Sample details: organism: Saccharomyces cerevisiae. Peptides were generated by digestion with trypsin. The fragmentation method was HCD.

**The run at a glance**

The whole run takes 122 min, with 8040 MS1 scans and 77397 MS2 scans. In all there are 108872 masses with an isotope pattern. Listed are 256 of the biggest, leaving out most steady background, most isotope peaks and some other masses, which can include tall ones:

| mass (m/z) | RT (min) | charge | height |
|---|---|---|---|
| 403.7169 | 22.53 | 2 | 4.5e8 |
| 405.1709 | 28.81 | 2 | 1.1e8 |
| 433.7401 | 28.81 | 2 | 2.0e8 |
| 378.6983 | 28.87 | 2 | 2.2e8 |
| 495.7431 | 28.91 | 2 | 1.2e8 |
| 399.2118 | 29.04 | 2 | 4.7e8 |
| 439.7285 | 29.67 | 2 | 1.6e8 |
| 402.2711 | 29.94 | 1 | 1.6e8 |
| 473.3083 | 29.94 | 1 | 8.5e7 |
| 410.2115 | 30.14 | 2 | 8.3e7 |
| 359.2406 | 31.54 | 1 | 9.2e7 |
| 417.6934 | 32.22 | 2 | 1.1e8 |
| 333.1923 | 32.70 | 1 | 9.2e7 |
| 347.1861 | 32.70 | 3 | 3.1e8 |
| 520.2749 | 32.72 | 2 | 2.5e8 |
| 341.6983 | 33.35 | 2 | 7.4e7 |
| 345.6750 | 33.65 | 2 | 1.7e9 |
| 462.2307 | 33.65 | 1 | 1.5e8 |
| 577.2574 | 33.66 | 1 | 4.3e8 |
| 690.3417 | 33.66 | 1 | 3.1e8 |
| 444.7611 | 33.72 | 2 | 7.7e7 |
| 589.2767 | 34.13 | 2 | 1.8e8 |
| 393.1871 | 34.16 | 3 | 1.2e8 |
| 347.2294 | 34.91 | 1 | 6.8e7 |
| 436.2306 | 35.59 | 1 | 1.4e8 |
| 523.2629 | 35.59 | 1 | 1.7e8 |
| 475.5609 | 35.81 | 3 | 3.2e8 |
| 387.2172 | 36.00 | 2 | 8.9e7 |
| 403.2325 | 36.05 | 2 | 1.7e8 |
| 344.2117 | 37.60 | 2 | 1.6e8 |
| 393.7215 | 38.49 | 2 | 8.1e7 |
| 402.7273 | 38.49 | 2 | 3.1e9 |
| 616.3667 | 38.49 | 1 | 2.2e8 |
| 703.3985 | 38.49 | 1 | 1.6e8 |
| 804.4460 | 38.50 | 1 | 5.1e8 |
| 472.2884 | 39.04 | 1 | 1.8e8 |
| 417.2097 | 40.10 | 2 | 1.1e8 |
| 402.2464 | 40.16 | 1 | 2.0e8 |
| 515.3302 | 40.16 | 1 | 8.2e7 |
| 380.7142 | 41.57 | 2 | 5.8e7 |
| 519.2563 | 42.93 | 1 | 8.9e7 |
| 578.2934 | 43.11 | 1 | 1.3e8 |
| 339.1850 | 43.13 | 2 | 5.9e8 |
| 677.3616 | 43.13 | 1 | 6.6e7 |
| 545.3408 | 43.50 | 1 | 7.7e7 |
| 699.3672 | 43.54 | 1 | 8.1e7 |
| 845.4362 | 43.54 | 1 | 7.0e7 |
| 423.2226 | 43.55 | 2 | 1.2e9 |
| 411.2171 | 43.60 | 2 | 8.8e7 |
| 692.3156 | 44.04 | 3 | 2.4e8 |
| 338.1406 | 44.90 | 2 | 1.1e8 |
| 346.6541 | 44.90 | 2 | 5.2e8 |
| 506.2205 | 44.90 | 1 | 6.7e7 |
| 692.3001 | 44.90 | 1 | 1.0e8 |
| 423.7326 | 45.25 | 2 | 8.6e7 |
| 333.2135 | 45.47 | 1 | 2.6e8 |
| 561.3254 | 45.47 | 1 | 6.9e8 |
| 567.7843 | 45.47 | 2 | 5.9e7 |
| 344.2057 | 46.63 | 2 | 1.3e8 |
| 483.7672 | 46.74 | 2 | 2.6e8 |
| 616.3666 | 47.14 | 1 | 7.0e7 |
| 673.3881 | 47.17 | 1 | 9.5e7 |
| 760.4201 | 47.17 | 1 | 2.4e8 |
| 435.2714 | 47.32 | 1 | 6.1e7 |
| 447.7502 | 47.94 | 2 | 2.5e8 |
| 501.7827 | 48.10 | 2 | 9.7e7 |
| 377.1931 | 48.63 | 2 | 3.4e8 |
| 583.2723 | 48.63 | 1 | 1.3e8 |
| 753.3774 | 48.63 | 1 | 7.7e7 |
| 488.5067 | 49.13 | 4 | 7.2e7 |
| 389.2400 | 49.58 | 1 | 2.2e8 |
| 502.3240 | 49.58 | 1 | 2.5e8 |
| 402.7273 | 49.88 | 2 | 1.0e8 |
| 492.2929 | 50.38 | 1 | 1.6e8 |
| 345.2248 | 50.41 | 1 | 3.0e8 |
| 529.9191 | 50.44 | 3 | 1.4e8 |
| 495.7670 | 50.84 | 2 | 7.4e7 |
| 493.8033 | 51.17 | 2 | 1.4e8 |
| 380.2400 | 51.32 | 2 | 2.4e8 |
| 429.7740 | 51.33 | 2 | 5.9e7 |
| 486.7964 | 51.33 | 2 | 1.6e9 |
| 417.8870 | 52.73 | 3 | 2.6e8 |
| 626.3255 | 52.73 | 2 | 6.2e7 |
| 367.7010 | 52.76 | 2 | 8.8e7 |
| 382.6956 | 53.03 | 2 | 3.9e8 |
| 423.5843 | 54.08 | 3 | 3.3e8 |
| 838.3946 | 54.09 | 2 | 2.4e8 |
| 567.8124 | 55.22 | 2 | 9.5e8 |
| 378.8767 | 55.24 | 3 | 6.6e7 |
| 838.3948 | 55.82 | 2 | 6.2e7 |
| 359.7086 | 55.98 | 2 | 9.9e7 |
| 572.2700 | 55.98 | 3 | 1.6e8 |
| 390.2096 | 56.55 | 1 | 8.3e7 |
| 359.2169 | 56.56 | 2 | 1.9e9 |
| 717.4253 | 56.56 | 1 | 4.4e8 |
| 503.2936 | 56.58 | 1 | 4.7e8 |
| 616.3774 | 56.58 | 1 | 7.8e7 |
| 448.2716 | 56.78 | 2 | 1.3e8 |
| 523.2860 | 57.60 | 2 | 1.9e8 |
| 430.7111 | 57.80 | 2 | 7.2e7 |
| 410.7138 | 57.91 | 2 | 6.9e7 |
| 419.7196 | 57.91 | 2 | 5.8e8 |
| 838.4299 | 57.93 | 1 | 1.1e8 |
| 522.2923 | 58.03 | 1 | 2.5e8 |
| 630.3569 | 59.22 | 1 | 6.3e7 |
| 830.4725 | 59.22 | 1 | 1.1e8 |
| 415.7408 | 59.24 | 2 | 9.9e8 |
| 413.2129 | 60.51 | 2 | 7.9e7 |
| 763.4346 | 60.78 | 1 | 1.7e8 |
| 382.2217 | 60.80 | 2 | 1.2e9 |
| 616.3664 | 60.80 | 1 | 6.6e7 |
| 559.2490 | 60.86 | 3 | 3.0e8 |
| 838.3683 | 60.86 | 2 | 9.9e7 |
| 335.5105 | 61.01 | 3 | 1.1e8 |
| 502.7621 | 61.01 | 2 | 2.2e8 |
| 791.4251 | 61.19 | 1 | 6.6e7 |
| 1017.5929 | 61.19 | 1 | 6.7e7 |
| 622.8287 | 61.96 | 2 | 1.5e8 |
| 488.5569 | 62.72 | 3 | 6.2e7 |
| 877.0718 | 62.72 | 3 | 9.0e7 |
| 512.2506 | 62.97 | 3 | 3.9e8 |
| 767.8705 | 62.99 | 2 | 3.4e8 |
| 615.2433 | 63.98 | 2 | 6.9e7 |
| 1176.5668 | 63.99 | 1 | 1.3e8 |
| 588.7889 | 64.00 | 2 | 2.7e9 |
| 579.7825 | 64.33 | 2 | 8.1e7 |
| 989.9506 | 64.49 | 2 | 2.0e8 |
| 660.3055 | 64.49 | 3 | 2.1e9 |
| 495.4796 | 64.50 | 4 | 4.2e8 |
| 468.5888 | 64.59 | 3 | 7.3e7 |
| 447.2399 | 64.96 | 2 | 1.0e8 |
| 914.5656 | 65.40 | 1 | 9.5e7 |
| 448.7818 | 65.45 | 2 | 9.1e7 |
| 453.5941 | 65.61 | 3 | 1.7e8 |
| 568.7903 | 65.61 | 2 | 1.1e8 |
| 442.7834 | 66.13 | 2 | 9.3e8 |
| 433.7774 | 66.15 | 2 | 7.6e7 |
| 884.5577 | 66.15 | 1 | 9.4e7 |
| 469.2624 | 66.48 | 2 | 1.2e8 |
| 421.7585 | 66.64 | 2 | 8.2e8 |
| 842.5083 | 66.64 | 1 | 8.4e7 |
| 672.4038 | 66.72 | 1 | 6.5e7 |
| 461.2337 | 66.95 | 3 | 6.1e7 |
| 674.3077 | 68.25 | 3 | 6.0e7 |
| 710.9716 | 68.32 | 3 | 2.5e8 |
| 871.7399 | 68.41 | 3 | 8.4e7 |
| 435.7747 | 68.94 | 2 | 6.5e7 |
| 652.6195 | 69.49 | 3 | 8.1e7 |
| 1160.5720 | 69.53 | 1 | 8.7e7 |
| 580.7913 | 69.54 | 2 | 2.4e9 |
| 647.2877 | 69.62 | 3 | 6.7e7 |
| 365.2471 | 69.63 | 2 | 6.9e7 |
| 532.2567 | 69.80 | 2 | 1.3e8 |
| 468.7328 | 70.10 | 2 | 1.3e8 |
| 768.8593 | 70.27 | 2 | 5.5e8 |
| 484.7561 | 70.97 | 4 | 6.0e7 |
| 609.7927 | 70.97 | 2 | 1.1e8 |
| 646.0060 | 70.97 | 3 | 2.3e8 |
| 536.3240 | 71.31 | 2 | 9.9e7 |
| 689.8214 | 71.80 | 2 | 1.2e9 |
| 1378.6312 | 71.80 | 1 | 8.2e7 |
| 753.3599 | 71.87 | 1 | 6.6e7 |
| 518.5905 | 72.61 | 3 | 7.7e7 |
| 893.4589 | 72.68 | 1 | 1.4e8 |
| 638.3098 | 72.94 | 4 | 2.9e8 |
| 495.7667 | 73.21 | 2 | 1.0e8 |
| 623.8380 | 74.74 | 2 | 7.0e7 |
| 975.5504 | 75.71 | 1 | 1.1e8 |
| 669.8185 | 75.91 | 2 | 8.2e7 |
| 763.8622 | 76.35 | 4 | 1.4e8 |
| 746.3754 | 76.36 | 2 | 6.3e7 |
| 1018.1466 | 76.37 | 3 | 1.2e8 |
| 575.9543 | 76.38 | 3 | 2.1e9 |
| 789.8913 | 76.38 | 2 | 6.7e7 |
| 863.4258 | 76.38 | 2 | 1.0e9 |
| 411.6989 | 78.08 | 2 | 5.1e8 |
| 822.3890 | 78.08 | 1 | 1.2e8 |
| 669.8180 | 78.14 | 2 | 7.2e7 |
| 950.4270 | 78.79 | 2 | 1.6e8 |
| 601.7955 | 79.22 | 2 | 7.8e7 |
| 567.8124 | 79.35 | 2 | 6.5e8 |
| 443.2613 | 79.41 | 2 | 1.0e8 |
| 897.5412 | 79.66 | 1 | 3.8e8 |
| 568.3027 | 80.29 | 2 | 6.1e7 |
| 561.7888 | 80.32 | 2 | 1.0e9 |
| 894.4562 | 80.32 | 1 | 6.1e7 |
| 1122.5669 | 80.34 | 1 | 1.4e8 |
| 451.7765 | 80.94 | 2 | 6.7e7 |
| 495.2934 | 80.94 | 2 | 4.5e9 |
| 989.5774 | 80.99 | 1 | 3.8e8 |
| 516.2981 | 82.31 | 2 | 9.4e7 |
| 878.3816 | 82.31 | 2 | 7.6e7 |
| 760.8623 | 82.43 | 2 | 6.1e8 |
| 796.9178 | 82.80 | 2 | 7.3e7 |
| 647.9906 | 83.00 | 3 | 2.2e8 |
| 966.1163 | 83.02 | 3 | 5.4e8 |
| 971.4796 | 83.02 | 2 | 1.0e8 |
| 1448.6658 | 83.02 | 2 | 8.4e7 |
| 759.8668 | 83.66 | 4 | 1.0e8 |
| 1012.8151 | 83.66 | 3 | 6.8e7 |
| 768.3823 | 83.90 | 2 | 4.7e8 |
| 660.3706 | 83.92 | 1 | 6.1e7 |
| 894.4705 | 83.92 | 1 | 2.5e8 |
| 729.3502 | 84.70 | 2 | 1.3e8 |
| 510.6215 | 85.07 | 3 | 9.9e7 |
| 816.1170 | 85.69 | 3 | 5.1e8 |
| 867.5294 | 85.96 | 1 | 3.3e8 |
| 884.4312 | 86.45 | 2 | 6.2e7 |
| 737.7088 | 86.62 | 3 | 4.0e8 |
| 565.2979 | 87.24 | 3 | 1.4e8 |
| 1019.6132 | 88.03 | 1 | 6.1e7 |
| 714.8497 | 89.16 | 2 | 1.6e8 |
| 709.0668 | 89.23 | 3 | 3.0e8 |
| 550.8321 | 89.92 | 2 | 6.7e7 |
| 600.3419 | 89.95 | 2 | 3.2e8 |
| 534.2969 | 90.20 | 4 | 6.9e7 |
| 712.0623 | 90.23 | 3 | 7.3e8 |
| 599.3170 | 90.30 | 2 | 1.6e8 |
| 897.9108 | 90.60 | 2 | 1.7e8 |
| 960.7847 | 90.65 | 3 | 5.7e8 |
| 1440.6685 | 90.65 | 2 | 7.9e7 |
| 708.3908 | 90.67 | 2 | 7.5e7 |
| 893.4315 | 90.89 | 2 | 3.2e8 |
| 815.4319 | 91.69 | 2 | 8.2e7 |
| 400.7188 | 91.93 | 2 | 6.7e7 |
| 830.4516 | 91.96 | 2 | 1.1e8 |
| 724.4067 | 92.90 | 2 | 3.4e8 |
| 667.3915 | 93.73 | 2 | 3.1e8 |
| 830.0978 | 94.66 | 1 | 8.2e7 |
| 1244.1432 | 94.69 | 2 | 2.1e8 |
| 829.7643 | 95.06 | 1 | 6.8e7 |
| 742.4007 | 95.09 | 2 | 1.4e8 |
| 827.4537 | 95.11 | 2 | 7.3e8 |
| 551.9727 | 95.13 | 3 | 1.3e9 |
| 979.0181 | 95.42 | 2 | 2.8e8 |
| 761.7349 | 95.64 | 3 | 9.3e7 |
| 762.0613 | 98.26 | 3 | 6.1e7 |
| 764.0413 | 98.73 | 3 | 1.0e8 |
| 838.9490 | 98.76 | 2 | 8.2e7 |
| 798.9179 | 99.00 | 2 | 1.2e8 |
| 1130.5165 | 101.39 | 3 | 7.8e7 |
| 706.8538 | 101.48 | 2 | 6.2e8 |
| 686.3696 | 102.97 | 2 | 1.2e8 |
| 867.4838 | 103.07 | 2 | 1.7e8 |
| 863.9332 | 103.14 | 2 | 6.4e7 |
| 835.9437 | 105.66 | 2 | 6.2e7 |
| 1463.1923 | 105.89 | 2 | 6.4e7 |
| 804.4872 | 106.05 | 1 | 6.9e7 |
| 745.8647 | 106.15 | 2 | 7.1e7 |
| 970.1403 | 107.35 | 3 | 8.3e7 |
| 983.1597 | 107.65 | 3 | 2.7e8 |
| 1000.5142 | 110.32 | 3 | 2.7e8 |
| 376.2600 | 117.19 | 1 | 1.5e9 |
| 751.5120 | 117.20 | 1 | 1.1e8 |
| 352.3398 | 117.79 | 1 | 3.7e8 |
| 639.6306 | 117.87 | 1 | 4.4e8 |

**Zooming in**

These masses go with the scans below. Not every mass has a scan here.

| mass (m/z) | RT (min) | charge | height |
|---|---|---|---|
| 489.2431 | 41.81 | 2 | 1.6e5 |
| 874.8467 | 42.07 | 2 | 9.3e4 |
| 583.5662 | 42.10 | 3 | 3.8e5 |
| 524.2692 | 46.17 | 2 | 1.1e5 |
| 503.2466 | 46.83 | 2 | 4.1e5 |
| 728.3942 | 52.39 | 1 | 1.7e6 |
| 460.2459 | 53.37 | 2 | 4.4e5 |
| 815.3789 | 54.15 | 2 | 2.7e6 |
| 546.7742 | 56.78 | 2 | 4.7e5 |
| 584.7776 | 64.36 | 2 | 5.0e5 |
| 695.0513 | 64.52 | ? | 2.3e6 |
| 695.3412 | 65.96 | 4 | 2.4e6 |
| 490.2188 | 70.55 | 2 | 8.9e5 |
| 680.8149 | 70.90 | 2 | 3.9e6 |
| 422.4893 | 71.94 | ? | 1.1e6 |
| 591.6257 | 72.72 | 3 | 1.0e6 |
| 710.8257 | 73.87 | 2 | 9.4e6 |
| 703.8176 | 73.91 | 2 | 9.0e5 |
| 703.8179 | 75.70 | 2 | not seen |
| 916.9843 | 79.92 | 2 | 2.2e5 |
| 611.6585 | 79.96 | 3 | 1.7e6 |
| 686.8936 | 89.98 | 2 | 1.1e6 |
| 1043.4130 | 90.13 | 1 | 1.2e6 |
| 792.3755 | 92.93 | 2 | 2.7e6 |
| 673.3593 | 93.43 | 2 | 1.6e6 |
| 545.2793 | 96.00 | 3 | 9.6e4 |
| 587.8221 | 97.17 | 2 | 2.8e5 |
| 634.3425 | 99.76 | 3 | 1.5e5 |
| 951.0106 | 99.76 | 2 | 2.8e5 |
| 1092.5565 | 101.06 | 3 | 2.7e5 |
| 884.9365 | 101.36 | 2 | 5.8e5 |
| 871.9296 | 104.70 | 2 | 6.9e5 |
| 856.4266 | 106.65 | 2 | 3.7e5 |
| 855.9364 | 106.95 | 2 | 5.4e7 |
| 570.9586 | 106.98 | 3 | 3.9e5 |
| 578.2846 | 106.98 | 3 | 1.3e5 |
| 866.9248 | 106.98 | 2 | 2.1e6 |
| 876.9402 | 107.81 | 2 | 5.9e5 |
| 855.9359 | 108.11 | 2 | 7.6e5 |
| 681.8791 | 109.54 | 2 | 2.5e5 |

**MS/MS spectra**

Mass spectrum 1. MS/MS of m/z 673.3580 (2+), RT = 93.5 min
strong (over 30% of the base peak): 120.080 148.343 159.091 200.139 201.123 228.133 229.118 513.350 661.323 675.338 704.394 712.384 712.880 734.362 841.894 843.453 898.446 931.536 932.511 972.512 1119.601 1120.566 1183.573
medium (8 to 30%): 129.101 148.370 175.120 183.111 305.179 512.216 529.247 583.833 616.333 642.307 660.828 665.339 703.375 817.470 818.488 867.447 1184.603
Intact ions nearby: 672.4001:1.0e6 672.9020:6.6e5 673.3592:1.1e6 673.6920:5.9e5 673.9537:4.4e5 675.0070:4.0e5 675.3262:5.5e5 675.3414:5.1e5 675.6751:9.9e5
Assignment: LDWNLGQTLGTK
Estimated probability: 0.90
Peak labels: 305.179 y3+; 704.394 y7+; 817.470 y8+; 931.536 y9+; 229.118 b2+; 529.247 b4+; 129.101 y1-H2O+; 512.216 b4-NH3+; 201.123 a2+; 159.091 Imm-W

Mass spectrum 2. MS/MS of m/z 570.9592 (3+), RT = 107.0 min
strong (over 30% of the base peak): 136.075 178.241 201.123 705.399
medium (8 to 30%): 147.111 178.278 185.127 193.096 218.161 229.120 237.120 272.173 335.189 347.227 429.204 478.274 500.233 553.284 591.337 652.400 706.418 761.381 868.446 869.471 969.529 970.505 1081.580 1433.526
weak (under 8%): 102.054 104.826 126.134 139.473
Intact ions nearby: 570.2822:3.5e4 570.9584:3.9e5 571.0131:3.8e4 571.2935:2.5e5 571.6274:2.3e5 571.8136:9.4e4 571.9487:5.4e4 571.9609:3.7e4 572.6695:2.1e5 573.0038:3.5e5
Assignment: DIEAALETYNLMSLK
Estimated probability: 0.99
Peak labels: 147.111 y1+; 347.227 y3+; 478.274 y4+; 705.399 y6+; 868.446 y7+; 229.120 b2+; 429.204 b4+; 500.233 b5+; 201.123 a2+; 185.127 int. AL; 102.054 Imm-E; 136.075 Imm-Y

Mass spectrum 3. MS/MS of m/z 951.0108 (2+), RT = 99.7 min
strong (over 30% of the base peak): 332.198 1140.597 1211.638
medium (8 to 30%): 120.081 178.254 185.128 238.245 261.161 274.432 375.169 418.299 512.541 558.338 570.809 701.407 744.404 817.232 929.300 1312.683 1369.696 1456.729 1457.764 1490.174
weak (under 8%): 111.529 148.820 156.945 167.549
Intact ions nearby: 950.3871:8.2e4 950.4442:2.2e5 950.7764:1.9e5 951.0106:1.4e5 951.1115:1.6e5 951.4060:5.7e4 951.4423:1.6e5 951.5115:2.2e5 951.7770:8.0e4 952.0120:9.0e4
Assignment: AIFLSGTAPEAVADAALQR
Estimated probability: 0.99
Peak labels: 558.338 y5+; 744.404 y7+; 1140.597 y11+; 570.809 y11++; 1211.638 y12+; 1312.683 y13+; 1369.696 y14+; 1456.729 y15+; 185.128 b2+; 332.198 b3+; 261.161 int. IF; 120.081 Imm-F

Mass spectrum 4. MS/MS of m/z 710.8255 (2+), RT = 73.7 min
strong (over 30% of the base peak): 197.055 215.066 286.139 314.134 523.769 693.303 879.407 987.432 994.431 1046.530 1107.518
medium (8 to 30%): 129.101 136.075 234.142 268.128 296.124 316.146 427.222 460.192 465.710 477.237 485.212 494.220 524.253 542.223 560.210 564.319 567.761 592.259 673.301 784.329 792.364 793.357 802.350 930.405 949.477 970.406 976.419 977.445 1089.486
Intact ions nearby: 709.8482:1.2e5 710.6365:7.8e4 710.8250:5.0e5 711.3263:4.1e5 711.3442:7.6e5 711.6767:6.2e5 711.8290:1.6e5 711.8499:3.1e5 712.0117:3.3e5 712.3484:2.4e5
Assignment: (+42.01)-DGVLDSVTDQDSK
Estimated probability: 0.75
Peak labels: 234.142 y2+; 477.237 y4+; 592.259 y5+; 693.303 y6+; 792.364 y7+; 879.407 y8+; 994.431 y9+; 1107.518 y10+; 215.066 b2+; 314.134 b3+; 427.222 b4+; 129.101 y1-H2O+; 976.419 y9-H2O+; 1089.486 y10-H2O+; 197.055 b2-H2O+; 296.124 b3-H2O+; 286.139 a3+

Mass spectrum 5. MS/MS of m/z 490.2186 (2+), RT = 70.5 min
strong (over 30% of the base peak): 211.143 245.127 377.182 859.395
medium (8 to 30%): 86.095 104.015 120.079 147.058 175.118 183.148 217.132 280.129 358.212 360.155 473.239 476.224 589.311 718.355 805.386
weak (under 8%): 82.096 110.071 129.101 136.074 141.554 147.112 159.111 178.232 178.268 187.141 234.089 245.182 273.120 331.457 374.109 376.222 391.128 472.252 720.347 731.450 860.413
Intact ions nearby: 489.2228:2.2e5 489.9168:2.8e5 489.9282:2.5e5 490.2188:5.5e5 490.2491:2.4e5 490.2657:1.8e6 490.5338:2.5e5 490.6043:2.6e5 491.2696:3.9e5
Assignment: C[+71.0371]SEIWDR
Estimated probability: 0.90
Peak labels: 175.118 y1+; 476.224 y3+; 589.311 y4+; 718.355 y5+; 805.386 y6+; 391.128 b3+; 273.120 y2-NH3+; 147.058 a1+; 234.089 a2+; 86.095 Imm-L/I

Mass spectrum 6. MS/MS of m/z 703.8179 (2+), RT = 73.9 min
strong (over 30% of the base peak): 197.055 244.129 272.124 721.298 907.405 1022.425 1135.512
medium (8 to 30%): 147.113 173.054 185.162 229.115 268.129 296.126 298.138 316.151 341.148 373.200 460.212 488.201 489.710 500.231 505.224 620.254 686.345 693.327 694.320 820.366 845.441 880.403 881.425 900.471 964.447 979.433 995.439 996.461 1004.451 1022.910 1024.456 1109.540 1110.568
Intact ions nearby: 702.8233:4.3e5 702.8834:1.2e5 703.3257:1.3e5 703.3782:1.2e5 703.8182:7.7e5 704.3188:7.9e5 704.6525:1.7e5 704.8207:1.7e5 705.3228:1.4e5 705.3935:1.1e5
Assignment: DGVLDSVTDQDS(+27.99)K
Estimated probability: 0.90
Peak labels: 147.113 y1+; 505.224 y4+; 620.254 y5+; 721.298 y6+; 820.366 y7+; 907.405 y8+; 1022.425 y9+; 1135.512 y10+; 173.054 b2+; 272.124 b3+; 500.231 b5+; 488.201 y4-NH3+; 244.129 a3+; 298.138 int. LDS-H2O; 316.151 int. LDS

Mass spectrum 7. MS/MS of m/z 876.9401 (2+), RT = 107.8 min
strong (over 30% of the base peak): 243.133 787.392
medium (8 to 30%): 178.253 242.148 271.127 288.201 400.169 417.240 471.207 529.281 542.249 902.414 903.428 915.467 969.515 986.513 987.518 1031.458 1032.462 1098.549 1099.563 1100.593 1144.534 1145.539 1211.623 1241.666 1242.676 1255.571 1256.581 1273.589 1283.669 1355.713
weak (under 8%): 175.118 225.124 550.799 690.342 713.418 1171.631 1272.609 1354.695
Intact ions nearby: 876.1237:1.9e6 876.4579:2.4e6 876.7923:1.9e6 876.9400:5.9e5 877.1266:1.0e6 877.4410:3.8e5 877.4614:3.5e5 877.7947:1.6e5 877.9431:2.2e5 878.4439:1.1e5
Assignment: (+42.01)-DIEAALETYNLMSLK
Estimated probability: 0.40
Peak labels: 969.515 y8+; 1098.549 y9+; 1211.623 y10+; 271.127 b2+; 400.169 b3+; 471.207 b4+; 542.249 b5+; 1144.534 b10-H2O+; 243.133 a2+; 1145.539 b10-H2O+ isotope

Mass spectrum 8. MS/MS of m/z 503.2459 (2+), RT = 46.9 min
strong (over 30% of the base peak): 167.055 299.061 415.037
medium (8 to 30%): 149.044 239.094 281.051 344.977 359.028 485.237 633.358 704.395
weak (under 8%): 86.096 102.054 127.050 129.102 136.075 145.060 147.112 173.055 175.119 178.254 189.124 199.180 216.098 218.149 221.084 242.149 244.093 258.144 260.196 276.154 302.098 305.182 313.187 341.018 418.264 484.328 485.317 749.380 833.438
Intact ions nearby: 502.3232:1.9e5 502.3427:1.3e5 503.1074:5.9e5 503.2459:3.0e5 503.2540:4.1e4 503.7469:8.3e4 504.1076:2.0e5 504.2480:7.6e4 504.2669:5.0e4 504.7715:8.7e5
Assignment: GDEASQLSAK
Estimated probability: 0.90
Peak labels: 147.112 y1+; 218.149 y2+; 305.182 y3+; 418.264 y4+; 633.358 y6+; 704.395 y7+; 833.438 y8+; 173.055 b2+; 302.098 b3+; 129.102 y1-H2O+; 145.060 a2+; 86.096 Imm-L/I; 102.054 Imm-E

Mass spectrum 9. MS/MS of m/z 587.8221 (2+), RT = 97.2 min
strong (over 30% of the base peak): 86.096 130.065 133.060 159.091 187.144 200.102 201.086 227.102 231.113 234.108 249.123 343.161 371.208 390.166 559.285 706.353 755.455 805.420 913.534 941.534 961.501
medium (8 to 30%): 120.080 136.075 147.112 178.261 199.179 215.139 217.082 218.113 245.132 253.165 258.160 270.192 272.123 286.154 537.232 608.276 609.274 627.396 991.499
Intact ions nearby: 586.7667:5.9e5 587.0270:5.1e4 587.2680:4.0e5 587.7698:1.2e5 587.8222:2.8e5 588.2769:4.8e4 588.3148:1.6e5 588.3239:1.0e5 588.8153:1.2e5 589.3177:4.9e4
Assignment: IRPFLAGWTN
Estimated probability: 0.99
Peak labels: 133.060 y1+; 234.108 y2+; 270.192 b2+; 627.396 b5+; 755.455 b7+; 941.534 b8+; 217.082 y2-NH3+; 253.165 b2-NH3+; 913.534 a8+; 86.096 Imm-L/I; 120.080 Imm-F; 159.091 Imm-W

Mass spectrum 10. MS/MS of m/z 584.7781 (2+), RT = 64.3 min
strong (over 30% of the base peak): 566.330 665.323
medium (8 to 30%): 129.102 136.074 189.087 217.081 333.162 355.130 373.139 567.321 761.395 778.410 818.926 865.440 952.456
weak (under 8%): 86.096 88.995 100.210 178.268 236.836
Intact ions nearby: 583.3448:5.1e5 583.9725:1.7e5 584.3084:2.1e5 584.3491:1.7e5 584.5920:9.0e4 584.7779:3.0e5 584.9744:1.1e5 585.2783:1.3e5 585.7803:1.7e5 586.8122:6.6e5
Assignment: DTSSLPEYTR
Estimated probability: 0.90
Peak labels: 665.323 y5+; 333.162 y5++; 778.410 y6+; 865.440 y7+; 217.081 b2+; 373.139 b4-H2O+; 189.087 a2+; 86.096 Imm-L/I; 136.074 Imm-Y

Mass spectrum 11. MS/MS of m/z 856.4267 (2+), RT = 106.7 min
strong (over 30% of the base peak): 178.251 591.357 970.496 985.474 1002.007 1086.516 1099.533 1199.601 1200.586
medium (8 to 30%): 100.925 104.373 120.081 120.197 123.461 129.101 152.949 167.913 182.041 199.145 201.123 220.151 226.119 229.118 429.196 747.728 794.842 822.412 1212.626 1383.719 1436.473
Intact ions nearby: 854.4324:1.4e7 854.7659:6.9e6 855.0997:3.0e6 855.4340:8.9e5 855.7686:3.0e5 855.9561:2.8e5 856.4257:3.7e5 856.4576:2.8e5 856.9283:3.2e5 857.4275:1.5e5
Assignment: DIEAALETYN(+0.98)LMSLK
Estimated probability: 0.85
Peak labels: 591.357 y5+; 970.496 y8+; 1099.533 y9+; 1212.626 y10+; 229.118 b2+; 429.196 b4+; 129.101 y1-H2O+; 201.123 a2+

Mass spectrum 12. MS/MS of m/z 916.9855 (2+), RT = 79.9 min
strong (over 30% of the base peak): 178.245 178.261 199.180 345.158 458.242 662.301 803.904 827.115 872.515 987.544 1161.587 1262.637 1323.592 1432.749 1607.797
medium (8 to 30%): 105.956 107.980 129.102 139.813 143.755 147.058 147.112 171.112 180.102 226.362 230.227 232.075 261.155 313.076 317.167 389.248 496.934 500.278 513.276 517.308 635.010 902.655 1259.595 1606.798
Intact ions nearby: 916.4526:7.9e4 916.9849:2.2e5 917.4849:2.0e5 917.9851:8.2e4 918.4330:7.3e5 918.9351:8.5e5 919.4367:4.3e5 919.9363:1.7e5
Assignment: LIC[+71.0371]GITC[+71.0371]DELLQNKK
Estimated probability: 0.90
Peak labels: 147.112 y1+; 389.248 y3+; 517.308 y4+; 872.515 y7+; 987.544 y8+; 1161.587 y9+; 1262.637 y10+; 1432.749 y12+; 1606.798 y13+; 803.904 y13++; 458.242 b4+; 129.102 y1-H2O+; 500.278 y4-NH3+; 199.180 a2+; 171.112 int. GI; 232.075 int. C[+71.0371]G; 345.158 int. IC[+71.0371]G; 1607.797 y13+ isotope

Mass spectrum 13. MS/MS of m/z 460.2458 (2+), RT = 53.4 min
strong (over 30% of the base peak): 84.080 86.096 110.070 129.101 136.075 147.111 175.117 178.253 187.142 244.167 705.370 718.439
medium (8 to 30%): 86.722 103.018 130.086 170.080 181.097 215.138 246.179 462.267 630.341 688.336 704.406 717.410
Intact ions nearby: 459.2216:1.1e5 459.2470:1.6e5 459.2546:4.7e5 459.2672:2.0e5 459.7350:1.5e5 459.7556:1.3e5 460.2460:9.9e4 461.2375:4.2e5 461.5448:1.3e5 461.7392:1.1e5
Assignment: unassigned

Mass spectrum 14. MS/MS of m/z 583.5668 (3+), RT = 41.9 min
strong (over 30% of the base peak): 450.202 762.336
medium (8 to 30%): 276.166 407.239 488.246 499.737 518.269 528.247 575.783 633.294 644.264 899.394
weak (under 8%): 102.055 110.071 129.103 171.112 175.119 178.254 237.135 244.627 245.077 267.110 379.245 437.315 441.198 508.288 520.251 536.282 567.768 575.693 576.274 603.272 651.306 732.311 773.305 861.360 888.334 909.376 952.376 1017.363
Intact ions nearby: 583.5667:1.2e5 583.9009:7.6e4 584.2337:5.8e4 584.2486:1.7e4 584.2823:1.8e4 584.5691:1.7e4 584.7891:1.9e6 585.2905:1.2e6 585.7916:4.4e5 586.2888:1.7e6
Assignment: ARDDADEDEEDPDTR
Estimated probability: 0.99
Peak labels: 175.119 y1+; 276.166 y2+; 488.246 y4+; 244.627 y4++; 603.272 y5+; 732.311 y6+; 861.360 y7+; 644.264 b6+; 773.305 b7+; 888.334 b8+; 102.055 Imm-E

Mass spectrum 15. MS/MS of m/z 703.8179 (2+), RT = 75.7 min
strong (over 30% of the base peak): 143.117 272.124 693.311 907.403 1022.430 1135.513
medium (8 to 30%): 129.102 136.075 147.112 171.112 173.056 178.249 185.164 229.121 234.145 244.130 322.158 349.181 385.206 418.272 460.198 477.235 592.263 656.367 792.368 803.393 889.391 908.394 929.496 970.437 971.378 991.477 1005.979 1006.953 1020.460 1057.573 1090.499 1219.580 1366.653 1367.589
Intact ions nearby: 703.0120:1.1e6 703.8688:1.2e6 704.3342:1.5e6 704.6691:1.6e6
Same precursor as scan 6, but 2 min later. A modification may sit on another residue here, which would move the fragments between the two sites. Shared peaks include that scan's b2+, b3+, y1+, y8+, y9+ and y10+.
Assignment: DGVLDS(+27.99)VTDQDSK
Estimated probability: 0.90
Peak labels: 147.112 y1+; 234.145 y2+; 477.235 y4+; 592.263 y5+; 693.311 y6+; 792.368 y7+; 907.403 y8+; 1022.430 y9+; 1135.513 y10+; 173.056 b2+; 272.124 b3+; 385.206 b4+; 129.102 y1-H2O+; 460.198 y4-NH3+; 889.391 y8-H2O+; 244.130 a3+; 229.121 int. LD

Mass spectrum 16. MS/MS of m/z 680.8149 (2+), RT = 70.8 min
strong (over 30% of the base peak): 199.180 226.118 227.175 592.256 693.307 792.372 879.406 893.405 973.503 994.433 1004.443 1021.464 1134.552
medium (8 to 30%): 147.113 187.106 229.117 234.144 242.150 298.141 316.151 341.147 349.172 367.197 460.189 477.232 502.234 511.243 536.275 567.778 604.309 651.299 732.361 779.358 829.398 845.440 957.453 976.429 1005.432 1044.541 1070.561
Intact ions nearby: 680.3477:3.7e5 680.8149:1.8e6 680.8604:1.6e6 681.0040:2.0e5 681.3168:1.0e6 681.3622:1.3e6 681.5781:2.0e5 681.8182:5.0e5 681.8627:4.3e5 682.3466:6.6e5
Against scan 15, the neutral mass is about 46.01 Da lighter. The peaks in common include scan 15's y1+, y2+, y4+, y5+, y6+ and y7+.
Assignment: D(-18.01)GVLDSVTDQDSK
Estimated probability: 0.85
Peak labels: 147.113 y1+; 234.144 y2+; 349.172 y3+; 477.232 y4+; 592.256 y5+; 693.307 y6+; 792.372 y7+; 879.406 y8+; 994.433 y9+; 367.197 b4+; 976.429 y9-H2O+; 226.118 a3+; 187.106 int. SV; 229.117 int. LD; 298.141 int. LDS-H2O; 316.151 int. LDS

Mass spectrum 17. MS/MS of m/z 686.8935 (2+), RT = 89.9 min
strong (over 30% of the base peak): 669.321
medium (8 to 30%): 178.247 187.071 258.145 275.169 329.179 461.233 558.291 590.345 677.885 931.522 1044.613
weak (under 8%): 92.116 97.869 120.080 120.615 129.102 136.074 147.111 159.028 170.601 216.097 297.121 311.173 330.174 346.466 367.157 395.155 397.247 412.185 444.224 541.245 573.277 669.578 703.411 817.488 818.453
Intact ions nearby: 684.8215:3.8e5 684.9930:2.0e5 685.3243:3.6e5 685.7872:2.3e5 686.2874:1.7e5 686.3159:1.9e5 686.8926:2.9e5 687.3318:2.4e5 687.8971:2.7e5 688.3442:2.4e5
Assignment: QSLINNITTQLK
Estimated probability: 0.98
Peak labels: 147.111 y1+; 590.345 y5+; 817.488 y7+; 931.522 y8+; 1044.613 y9+; 216.097 b2+; 329.179 b3+; 129.102 y1-H2O+; 311.173 b3-H2O+; 677.885 prec-H2O++

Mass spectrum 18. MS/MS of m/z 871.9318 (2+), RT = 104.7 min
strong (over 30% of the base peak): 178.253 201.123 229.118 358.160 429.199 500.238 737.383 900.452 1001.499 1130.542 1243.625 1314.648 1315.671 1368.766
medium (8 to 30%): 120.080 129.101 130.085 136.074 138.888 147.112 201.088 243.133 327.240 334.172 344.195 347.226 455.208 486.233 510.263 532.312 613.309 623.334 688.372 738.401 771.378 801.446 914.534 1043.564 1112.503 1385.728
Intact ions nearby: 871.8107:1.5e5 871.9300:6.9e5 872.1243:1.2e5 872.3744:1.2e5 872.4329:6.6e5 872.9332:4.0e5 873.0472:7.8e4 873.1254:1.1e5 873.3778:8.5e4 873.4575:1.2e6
Compared with scan 2, this peptide measures about 31.99 Da heavier. Recurring here: scan 2's b2+, b4+, b5+, y1+ and y3+. Shifted by that mass: that scan's y4+ to 510.263, y6+ to 737.383, y7+ to 900.452.
Assignment: DIEAALETYNLM(+31.99)SLK
Estimated probability: 0.90
Peak labels: 147.112 y1+; 347.226 y3+; 510.263 y4+; 623.334 y5+; 737.383 y6+; 900.452 y7+; 1001.499 y8+; 1130.542 y9+; 1243.625 y10+; 1314.648 y11+; 229.118 b2+; 358.160 b3+; 429.199 b4+; 500.238 b5+; 613.309 b6+; 129.101 y1-H2O+; 130.085 y1-NH3+; 201.123 a2+; 201.088 int. EA; 243.133 int. IE; 136.074 Imm-Y

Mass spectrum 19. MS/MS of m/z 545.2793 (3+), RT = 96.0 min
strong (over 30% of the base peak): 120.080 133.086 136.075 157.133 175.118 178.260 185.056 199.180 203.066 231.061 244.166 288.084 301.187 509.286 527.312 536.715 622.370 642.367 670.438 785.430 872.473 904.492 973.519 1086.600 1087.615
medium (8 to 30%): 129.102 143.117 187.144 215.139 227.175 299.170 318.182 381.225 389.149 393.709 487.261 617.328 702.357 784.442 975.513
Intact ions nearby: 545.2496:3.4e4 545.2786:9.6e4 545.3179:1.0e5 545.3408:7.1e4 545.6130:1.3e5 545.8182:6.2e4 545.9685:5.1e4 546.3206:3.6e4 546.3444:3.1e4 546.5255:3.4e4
Assignment: DDGFILTSYLQHPK
Estimated probability: 0.99
Peak labels: 244.166 y2+; 381.225 y3+; 509.286 y4+; 622.370 y5+; 785.430 y6+; 872.473 y7+; 973.519 y8+; 487.261 y8++; 1086.600 y9+; 231.061 b2+; 288.084 b3+; 129.102 y1-H2O+; 203.066 a2+; 187.144 int. LT-CO; 199.180 int. IL-CO; 215.139 int. LT; 227.175 int. IL; 318.182 int. GFI; 120.080 Imm-F; 136.075 Imm-Y

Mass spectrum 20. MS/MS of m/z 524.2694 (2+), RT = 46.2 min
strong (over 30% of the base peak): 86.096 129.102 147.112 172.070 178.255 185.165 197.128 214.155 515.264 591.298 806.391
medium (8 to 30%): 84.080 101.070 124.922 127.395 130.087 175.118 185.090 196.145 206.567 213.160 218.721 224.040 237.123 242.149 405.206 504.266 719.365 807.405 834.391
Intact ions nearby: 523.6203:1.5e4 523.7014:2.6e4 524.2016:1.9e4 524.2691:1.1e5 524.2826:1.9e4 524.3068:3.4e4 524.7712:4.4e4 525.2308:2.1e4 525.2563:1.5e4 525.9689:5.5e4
Assignment: QLSQSVEEK
Estimated probability: 0.99
Peak labels: 147.112 y1+; 405.206 y3+; 504.266 y4+; 591.298 y5+; 719.365 y6+; 806.391 y7+; 242.149 b2+; 129.102 y1-H2O+; 130.087 y1-NH3+; 101.070 a1+; 214.155 a2+; 515.264 prec-H2O++; 84.080 Imm-K-NH3; 86.096 Imm-L/I

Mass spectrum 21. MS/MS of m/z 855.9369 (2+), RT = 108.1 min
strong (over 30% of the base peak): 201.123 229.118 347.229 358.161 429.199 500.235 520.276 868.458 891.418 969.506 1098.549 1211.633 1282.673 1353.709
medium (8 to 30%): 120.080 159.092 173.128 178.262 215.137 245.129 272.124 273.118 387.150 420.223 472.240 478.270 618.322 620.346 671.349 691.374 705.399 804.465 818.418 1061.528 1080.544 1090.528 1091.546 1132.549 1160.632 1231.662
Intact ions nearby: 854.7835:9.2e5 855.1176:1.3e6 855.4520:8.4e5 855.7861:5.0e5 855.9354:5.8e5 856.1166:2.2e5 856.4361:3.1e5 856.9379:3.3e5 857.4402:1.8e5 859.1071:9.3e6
Same neutral mass as scan 2, in a different charge state. Recurring here: scan 2's b2+, b4+, b5+, y3+, y4+, y6+ and y7+.
Assignment: DIEAALETYNLMSLK
Estimated probability: 0.99
Peak labels: 347.229 y3+; 478.270 y4+; 705.399 y6+; 868.458 y7+; 969.506 y8+; 1098.549 y9+; 1211.633 y10+; 1282.673 y11+; 1353.709 y12+; 229.118 b2+; 358.161 b3+; 429.199 b4+; 500.235 b5+; 1080.544 y9-H2O+; 201.123 a2+; 472.240 a5+; 272.124 int. EAA

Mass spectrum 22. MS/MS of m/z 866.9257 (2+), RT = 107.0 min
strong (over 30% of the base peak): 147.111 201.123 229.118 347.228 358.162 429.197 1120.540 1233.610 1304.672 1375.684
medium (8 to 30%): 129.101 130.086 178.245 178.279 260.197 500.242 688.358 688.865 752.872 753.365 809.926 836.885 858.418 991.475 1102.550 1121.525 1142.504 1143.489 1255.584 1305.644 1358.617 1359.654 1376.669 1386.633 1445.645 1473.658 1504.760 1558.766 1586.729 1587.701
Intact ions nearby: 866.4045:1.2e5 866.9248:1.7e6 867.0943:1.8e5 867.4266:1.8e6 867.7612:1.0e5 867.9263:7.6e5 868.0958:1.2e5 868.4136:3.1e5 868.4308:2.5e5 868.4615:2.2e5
Relative to scan 21, this peptide measures about 21.98 Da heavier. Shared peaks include that scan's b2+, b3+, b4+, b5+ and y3+. Moved by the same mass: scan 21's y9+ to 1120.540, y10+ to 1233.610, y11+ to 1304.672, y12+ to 1375.684.
Assignment: DIEAALETYNLMSLK with a sodium ion in place of a proton (+21.982 Da) (unlocalised)
Estimated probability: 0.90
Peak labels: 147.111 y1+; 260.197 y2+; 347.228 y3+; 1120.540 y9+; 1233.610 y10+; 1304.672 y11+; 1375.684 y12+; 688.358 y12++; 1504.760 y13+; 752.872 y13++; 229.118 b2+; 358.162 b3+; 429.197 b4+; 500.242 b5+; 1142.504 b10+; 1255.584 b11+; 1386.633 b12+; 1473.658 b13+; 1586.729 b14+; 129.101 y1-H2O+; 130.086 y1-NH3+; 201.123 a2+; 858.418 prec-NH3++; 688.865 y12++ isotope

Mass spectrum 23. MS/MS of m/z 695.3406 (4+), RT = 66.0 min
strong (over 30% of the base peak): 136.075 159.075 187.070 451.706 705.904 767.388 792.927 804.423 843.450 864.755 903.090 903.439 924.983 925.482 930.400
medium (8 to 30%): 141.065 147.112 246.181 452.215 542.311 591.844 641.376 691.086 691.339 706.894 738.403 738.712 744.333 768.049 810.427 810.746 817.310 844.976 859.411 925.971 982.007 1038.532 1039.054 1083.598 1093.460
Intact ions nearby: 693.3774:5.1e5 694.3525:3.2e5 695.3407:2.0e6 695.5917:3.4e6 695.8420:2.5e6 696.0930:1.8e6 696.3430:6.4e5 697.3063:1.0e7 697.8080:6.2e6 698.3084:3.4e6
Assignment: ADYESHNLYTC[+71.0371]EVVHK[+14.0157]TSSSPVVK
Estimated probability: 0.35
Peak labels: 147.112 y1+; 246.181 y2+; 1083.598 y10+; 542.311 y10++; 591.844 y11++; 641.376 y12++; 705.904 y13++; 792.927 y14++; 843.450 y15++; 924.983 y16++; 1038.532 y18++; 767.388 y20+++; 864.755 y22+++; 903.090 y23+++; 187.070 b2+; 817.310 b7+; 930.400 b8+; 1093.460 b9+; 159.075 a2+; 691.086 prec-NH3++++; 136.075 Imm-Y; 691.339 prec-NH3++++ isotope; 925.482 y16++ isotope

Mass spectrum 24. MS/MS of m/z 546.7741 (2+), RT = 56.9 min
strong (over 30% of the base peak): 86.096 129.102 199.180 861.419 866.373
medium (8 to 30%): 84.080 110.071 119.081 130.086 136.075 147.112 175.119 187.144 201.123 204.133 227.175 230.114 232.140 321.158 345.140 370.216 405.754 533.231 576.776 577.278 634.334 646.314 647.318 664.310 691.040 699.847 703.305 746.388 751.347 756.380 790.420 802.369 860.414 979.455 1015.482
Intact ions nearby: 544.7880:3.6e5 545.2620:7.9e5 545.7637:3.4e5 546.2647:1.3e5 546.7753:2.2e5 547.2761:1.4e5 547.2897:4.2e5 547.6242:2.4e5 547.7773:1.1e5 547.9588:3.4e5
Assignment: IIDSSSDLDK
Estimated probability: 0.99
Peak labels: 147.112 y1+; 577.278 y5+; 664.310 y6+; 751.347 y7+; 866.373 y8+; 979.455 y9+; 227.175 b2+; 129.102 y1-H2O+; 130.086 y1-NH3+; 199.180 a2+; 84.080 Imm-K-NH3; 86.096 Imm-L/I

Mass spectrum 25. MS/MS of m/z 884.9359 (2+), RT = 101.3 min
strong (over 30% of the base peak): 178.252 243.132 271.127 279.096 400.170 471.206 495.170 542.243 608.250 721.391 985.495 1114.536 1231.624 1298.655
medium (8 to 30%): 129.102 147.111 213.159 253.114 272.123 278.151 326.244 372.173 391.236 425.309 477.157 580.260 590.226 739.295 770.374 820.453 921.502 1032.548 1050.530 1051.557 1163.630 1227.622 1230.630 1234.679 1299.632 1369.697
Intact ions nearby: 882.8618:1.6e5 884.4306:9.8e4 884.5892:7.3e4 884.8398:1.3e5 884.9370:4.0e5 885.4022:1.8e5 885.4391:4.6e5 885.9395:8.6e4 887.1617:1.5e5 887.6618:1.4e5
Assignment: (+42.01)-DIEAALETYNLM(+15.99)SLK
Estimated probability: 0.85
Peak labels: 147.111 y1+; 721.391 y6+; 985.495 y8+; 1114.536 y9+; 1227.622 y10+; 1298.655 y11+; 1369.697 y12+; 271.127 b2+; 400.170 b3+; 471.206 b4+; 542.243 b5+; 129.102 y1-H2O+; 820.453 y7-CH4SO+; 921.502 y8-CH4SO+; 1163.630 y10-CH4SO+; 253.114 b2-H2O+; 243.132 a2+; 372.173 a3+; 272.123 int. EAA

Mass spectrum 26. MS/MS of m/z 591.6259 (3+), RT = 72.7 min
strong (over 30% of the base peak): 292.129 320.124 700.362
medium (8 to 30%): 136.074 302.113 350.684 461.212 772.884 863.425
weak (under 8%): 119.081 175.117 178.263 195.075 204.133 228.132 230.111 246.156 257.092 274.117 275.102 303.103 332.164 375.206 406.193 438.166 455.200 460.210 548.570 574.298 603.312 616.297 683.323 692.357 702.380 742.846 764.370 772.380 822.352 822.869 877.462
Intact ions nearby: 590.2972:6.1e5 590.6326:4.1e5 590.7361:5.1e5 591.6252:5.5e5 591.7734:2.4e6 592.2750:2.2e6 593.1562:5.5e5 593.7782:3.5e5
Assignment: TQSEAIEHISSAISN(+0.98)GK
Estimated probability: 0.65
Peak labels: 204.133 y2+; 406.193 y4+; 764.370 y8+; 877.462 y9+; 772.380 y15++; 230.111 b2+; 772.884 y15++ isotope

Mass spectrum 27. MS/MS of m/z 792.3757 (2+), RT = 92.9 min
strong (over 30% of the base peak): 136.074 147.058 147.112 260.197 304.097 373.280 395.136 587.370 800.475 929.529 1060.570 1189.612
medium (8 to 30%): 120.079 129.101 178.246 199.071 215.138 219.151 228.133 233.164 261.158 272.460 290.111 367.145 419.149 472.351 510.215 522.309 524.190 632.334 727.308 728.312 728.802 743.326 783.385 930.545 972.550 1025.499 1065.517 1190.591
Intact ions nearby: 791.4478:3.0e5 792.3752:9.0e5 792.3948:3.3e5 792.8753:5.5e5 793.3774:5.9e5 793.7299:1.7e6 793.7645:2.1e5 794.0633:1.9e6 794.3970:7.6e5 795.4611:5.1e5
Assignment: YGC[+71.0371]EMENVDVLLK
Estimated probability: 0.90
Peak labels: 147.112 y1+; 260.197 y2+; 373.280 y3+; 472.351 y4+; 587.370 y5+; 800.475 y7+; 929.529 y8+; 1060.570 y9+; 1189.612 y10+; 395.136 b3+; 524.190 b4+; 129.101 y1-H2O+; 367.145 a3+; 783.385 prec-H2O++; 304.097 int. C[+71.0371]E; 136.074 Imm-Y

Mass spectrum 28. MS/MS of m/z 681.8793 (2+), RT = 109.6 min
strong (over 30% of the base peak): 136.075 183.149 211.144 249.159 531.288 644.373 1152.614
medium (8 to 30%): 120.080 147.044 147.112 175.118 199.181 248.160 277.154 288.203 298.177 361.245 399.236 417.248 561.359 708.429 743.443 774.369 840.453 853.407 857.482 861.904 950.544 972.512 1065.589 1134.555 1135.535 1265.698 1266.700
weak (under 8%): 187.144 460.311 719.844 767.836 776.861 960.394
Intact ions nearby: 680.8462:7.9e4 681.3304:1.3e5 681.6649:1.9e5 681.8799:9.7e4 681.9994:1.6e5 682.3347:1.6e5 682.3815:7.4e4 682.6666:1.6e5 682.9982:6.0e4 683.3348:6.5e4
Assignment: PISDELFTVLTK
Estimated probability: 0.99
Peak labels: 147.112 y1+; 248.160 y2+; 361.245 y3+; 460.311 y4+; 561.359 y5+; 708.429 y6+; 950.544 y8+; 1065.589 y9+; 1152.614 y10+; 1265.698 y11+; 211.144 b2+; 298.177 b3+; 183.149 a2+; 120.080 Imm-F; 1266.700 y11+ isotope

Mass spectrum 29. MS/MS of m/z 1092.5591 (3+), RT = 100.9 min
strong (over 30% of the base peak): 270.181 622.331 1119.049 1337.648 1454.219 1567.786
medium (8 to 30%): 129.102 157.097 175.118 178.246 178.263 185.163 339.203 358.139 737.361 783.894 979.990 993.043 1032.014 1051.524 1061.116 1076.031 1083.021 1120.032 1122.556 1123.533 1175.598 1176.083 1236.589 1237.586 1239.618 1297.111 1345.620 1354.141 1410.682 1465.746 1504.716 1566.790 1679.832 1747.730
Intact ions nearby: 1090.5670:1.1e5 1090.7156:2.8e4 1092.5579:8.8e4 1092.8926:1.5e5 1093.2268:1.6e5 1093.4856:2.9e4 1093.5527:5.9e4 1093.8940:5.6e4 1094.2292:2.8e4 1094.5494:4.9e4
Assignment: GVLVSLNDQISSGYYITKTNANSLDSFNVR
Estimated probability: 0.99
Peak labels: 175.118 y1+; 622.331 y5+; 737.361 y6+; 1051.524 y9+; 1122.556 y10+; 1236.589 y11+; 1337.648 y12+; 1465.746 y13+; 1566.790 y14+; 783.894 y14++; 1032.014 y18++; 1119.049 y20++; 1175.598 y21++; 1239.618 y22++; 1297.111 y23++; 1354.141 y24++; 1410.682 y25++; 1454.219 y26++; 157.097 b2+; 270.181 b3+; 1345.620 y24-NH3++; 129.102 a2+; 1237.586 y11+ isotope; 1567.786 y14+ isotope

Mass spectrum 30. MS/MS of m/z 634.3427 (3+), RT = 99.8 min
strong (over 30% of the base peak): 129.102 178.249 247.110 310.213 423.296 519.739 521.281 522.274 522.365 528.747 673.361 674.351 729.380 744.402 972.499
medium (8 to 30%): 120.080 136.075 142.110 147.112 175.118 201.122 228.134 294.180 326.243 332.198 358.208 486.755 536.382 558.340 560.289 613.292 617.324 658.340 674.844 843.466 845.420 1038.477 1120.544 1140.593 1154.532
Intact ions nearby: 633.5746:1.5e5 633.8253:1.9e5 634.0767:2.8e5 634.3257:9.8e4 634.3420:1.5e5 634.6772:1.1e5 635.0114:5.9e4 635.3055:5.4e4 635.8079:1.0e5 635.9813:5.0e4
The same neutral mass as scan 3, at another charge and at about the same time. Shared peaks include that scan's b3+, y5+, y7+ and y11+.
Assignment: AIFLSGTAPEAVADAALQR
Estimated probability: 0.90
Peak labels: 175.118 y1+; 558.340 y5+; 673.361 y6+; 744.402 y7+; 843.466 y8+; 522.274 y10++; 1140.593 y11+; 332.198 b3+; 120.080 Imm-F

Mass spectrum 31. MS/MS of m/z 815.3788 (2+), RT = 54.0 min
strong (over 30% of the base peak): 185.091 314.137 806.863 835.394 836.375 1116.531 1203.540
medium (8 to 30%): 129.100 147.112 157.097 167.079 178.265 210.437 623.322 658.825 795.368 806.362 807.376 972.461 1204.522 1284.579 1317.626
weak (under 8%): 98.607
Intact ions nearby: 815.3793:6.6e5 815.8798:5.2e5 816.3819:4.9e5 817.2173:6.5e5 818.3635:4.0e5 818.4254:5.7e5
Assignment: (+42.01)-AAELSGSHPDYNQAK
Estimated probability: 0.80
Peak labels: 147.112 y1+; 623.322 y5+; 835.394 y7+; 972.461 y8+; 1116.531 y10+; 1203.540 y11+; 658.825 y12++; 185.091 b2+; 314.137 b3+; 795.368 b8+; 1284.579 b12+; 167.079 b2-H2O+; 157.097 a2+; 806.362 prec-H2O++; 806.863 prec-NH3++

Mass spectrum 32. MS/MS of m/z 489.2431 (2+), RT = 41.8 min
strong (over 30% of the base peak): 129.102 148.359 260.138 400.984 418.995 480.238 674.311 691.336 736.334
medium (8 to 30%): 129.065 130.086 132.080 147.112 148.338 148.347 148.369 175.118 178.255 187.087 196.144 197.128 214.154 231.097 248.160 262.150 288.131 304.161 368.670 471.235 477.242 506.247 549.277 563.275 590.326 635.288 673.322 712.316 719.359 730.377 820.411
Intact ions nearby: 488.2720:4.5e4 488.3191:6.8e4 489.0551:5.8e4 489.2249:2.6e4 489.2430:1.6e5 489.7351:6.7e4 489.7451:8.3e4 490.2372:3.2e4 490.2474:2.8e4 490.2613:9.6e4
Assignment: QLTEEETK
Estimated probability: 0.99
Peak labels: 147.112 y1+; 248.160 y2+; 506.247 y4+; 635.288 y5+; 736.334 y6+; 368.670 y6++; 129.102 y1-H2O+; 130.086 y1-NH3+; 712.316 b6-H2O+; 214.154 a2+; 480.238 prec-H2O++

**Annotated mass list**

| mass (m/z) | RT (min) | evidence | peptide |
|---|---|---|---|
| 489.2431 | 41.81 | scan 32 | QLTEEETK |
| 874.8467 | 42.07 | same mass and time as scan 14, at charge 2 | ARDDADEDEEDPDTR |
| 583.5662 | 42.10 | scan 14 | ARDDADEDEEDPDTR |
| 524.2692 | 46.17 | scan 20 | QLSQSVEEK |
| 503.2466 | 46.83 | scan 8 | GDEASQLSAK |
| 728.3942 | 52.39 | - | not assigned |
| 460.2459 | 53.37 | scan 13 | not assigned |
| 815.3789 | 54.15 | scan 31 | (+42.01)-AAELSGSHPDYNQAK (uncertain) |
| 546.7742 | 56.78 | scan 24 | IIDSSSDLDK |
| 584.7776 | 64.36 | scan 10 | DTSSLPEYTR |
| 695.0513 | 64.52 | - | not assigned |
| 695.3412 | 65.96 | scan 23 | ADYESHNLYTC[+71.0371]EVVHK[+14.0157]TSSSPVVK (only a guess) |
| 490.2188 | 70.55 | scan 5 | C[+71.0371]SEIWDR |
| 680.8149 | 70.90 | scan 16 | D(-18.01)GVLDSVTDQDSK |
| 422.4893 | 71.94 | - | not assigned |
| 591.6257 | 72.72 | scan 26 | TQSEAIEHISSAISN(+0.98)GK (uncertain) |
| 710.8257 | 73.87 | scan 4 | (+42.01)-DGVLDSVTDQDSK (uncertain) |
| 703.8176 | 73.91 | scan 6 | DGVLDSVTDQDS(+27.99)K |
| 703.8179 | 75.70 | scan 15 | DGVLDS(+27.99)VTDQDSK |
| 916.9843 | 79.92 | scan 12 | LIC[+71.0371]GITC[+71.0371]DELLQNKK |
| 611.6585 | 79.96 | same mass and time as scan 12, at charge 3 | LIC[+71.0371]GITC[+71.0371]DELLQNKK |
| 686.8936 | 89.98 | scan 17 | QSLINNITTQLK |
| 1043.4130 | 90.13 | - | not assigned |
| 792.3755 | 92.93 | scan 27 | YGC[+71.0371]EMENVDVLLK |
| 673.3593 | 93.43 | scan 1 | LDWNLGQTLGTK |
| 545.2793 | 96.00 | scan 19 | DDGFILTSYLQHPK |
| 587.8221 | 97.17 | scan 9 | IRPFLAGWTN |
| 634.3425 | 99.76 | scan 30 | AIFLSGTAPEAVADAALQR |
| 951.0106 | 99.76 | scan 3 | AIFLSGTAPEAVADAALQR |
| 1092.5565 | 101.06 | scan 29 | GVLVSLNDQISSGYYITKTNANSLDSFNVR |
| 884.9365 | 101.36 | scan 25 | (+42.01)-DIEAALETYNLM(+15.99)SLK |
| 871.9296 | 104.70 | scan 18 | DIEAALETYNLM(+31.99)SLK |
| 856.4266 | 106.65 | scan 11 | DIEAALETYN(+0.98)LMSLK |
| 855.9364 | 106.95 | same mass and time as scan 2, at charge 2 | DIEAALETYNLMSLK |
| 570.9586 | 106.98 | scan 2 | DIEAALETYNLMSLK |
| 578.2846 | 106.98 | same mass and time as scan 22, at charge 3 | DIEAALETYNLMSLK with a sodium ion in place of a proton (+21.982 Da) (unlocalised) |
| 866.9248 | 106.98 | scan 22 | DIEAALETYNLMSLK with a sodium ion in place of a proton (+21.982 Da) (unlocalised) |
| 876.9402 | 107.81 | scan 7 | (+42.01)-DIEAALETYNLMSLK (only a guess) |
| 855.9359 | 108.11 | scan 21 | DIEAALETYNLMSLK |
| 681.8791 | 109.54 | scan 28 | PISDELFTVLTK |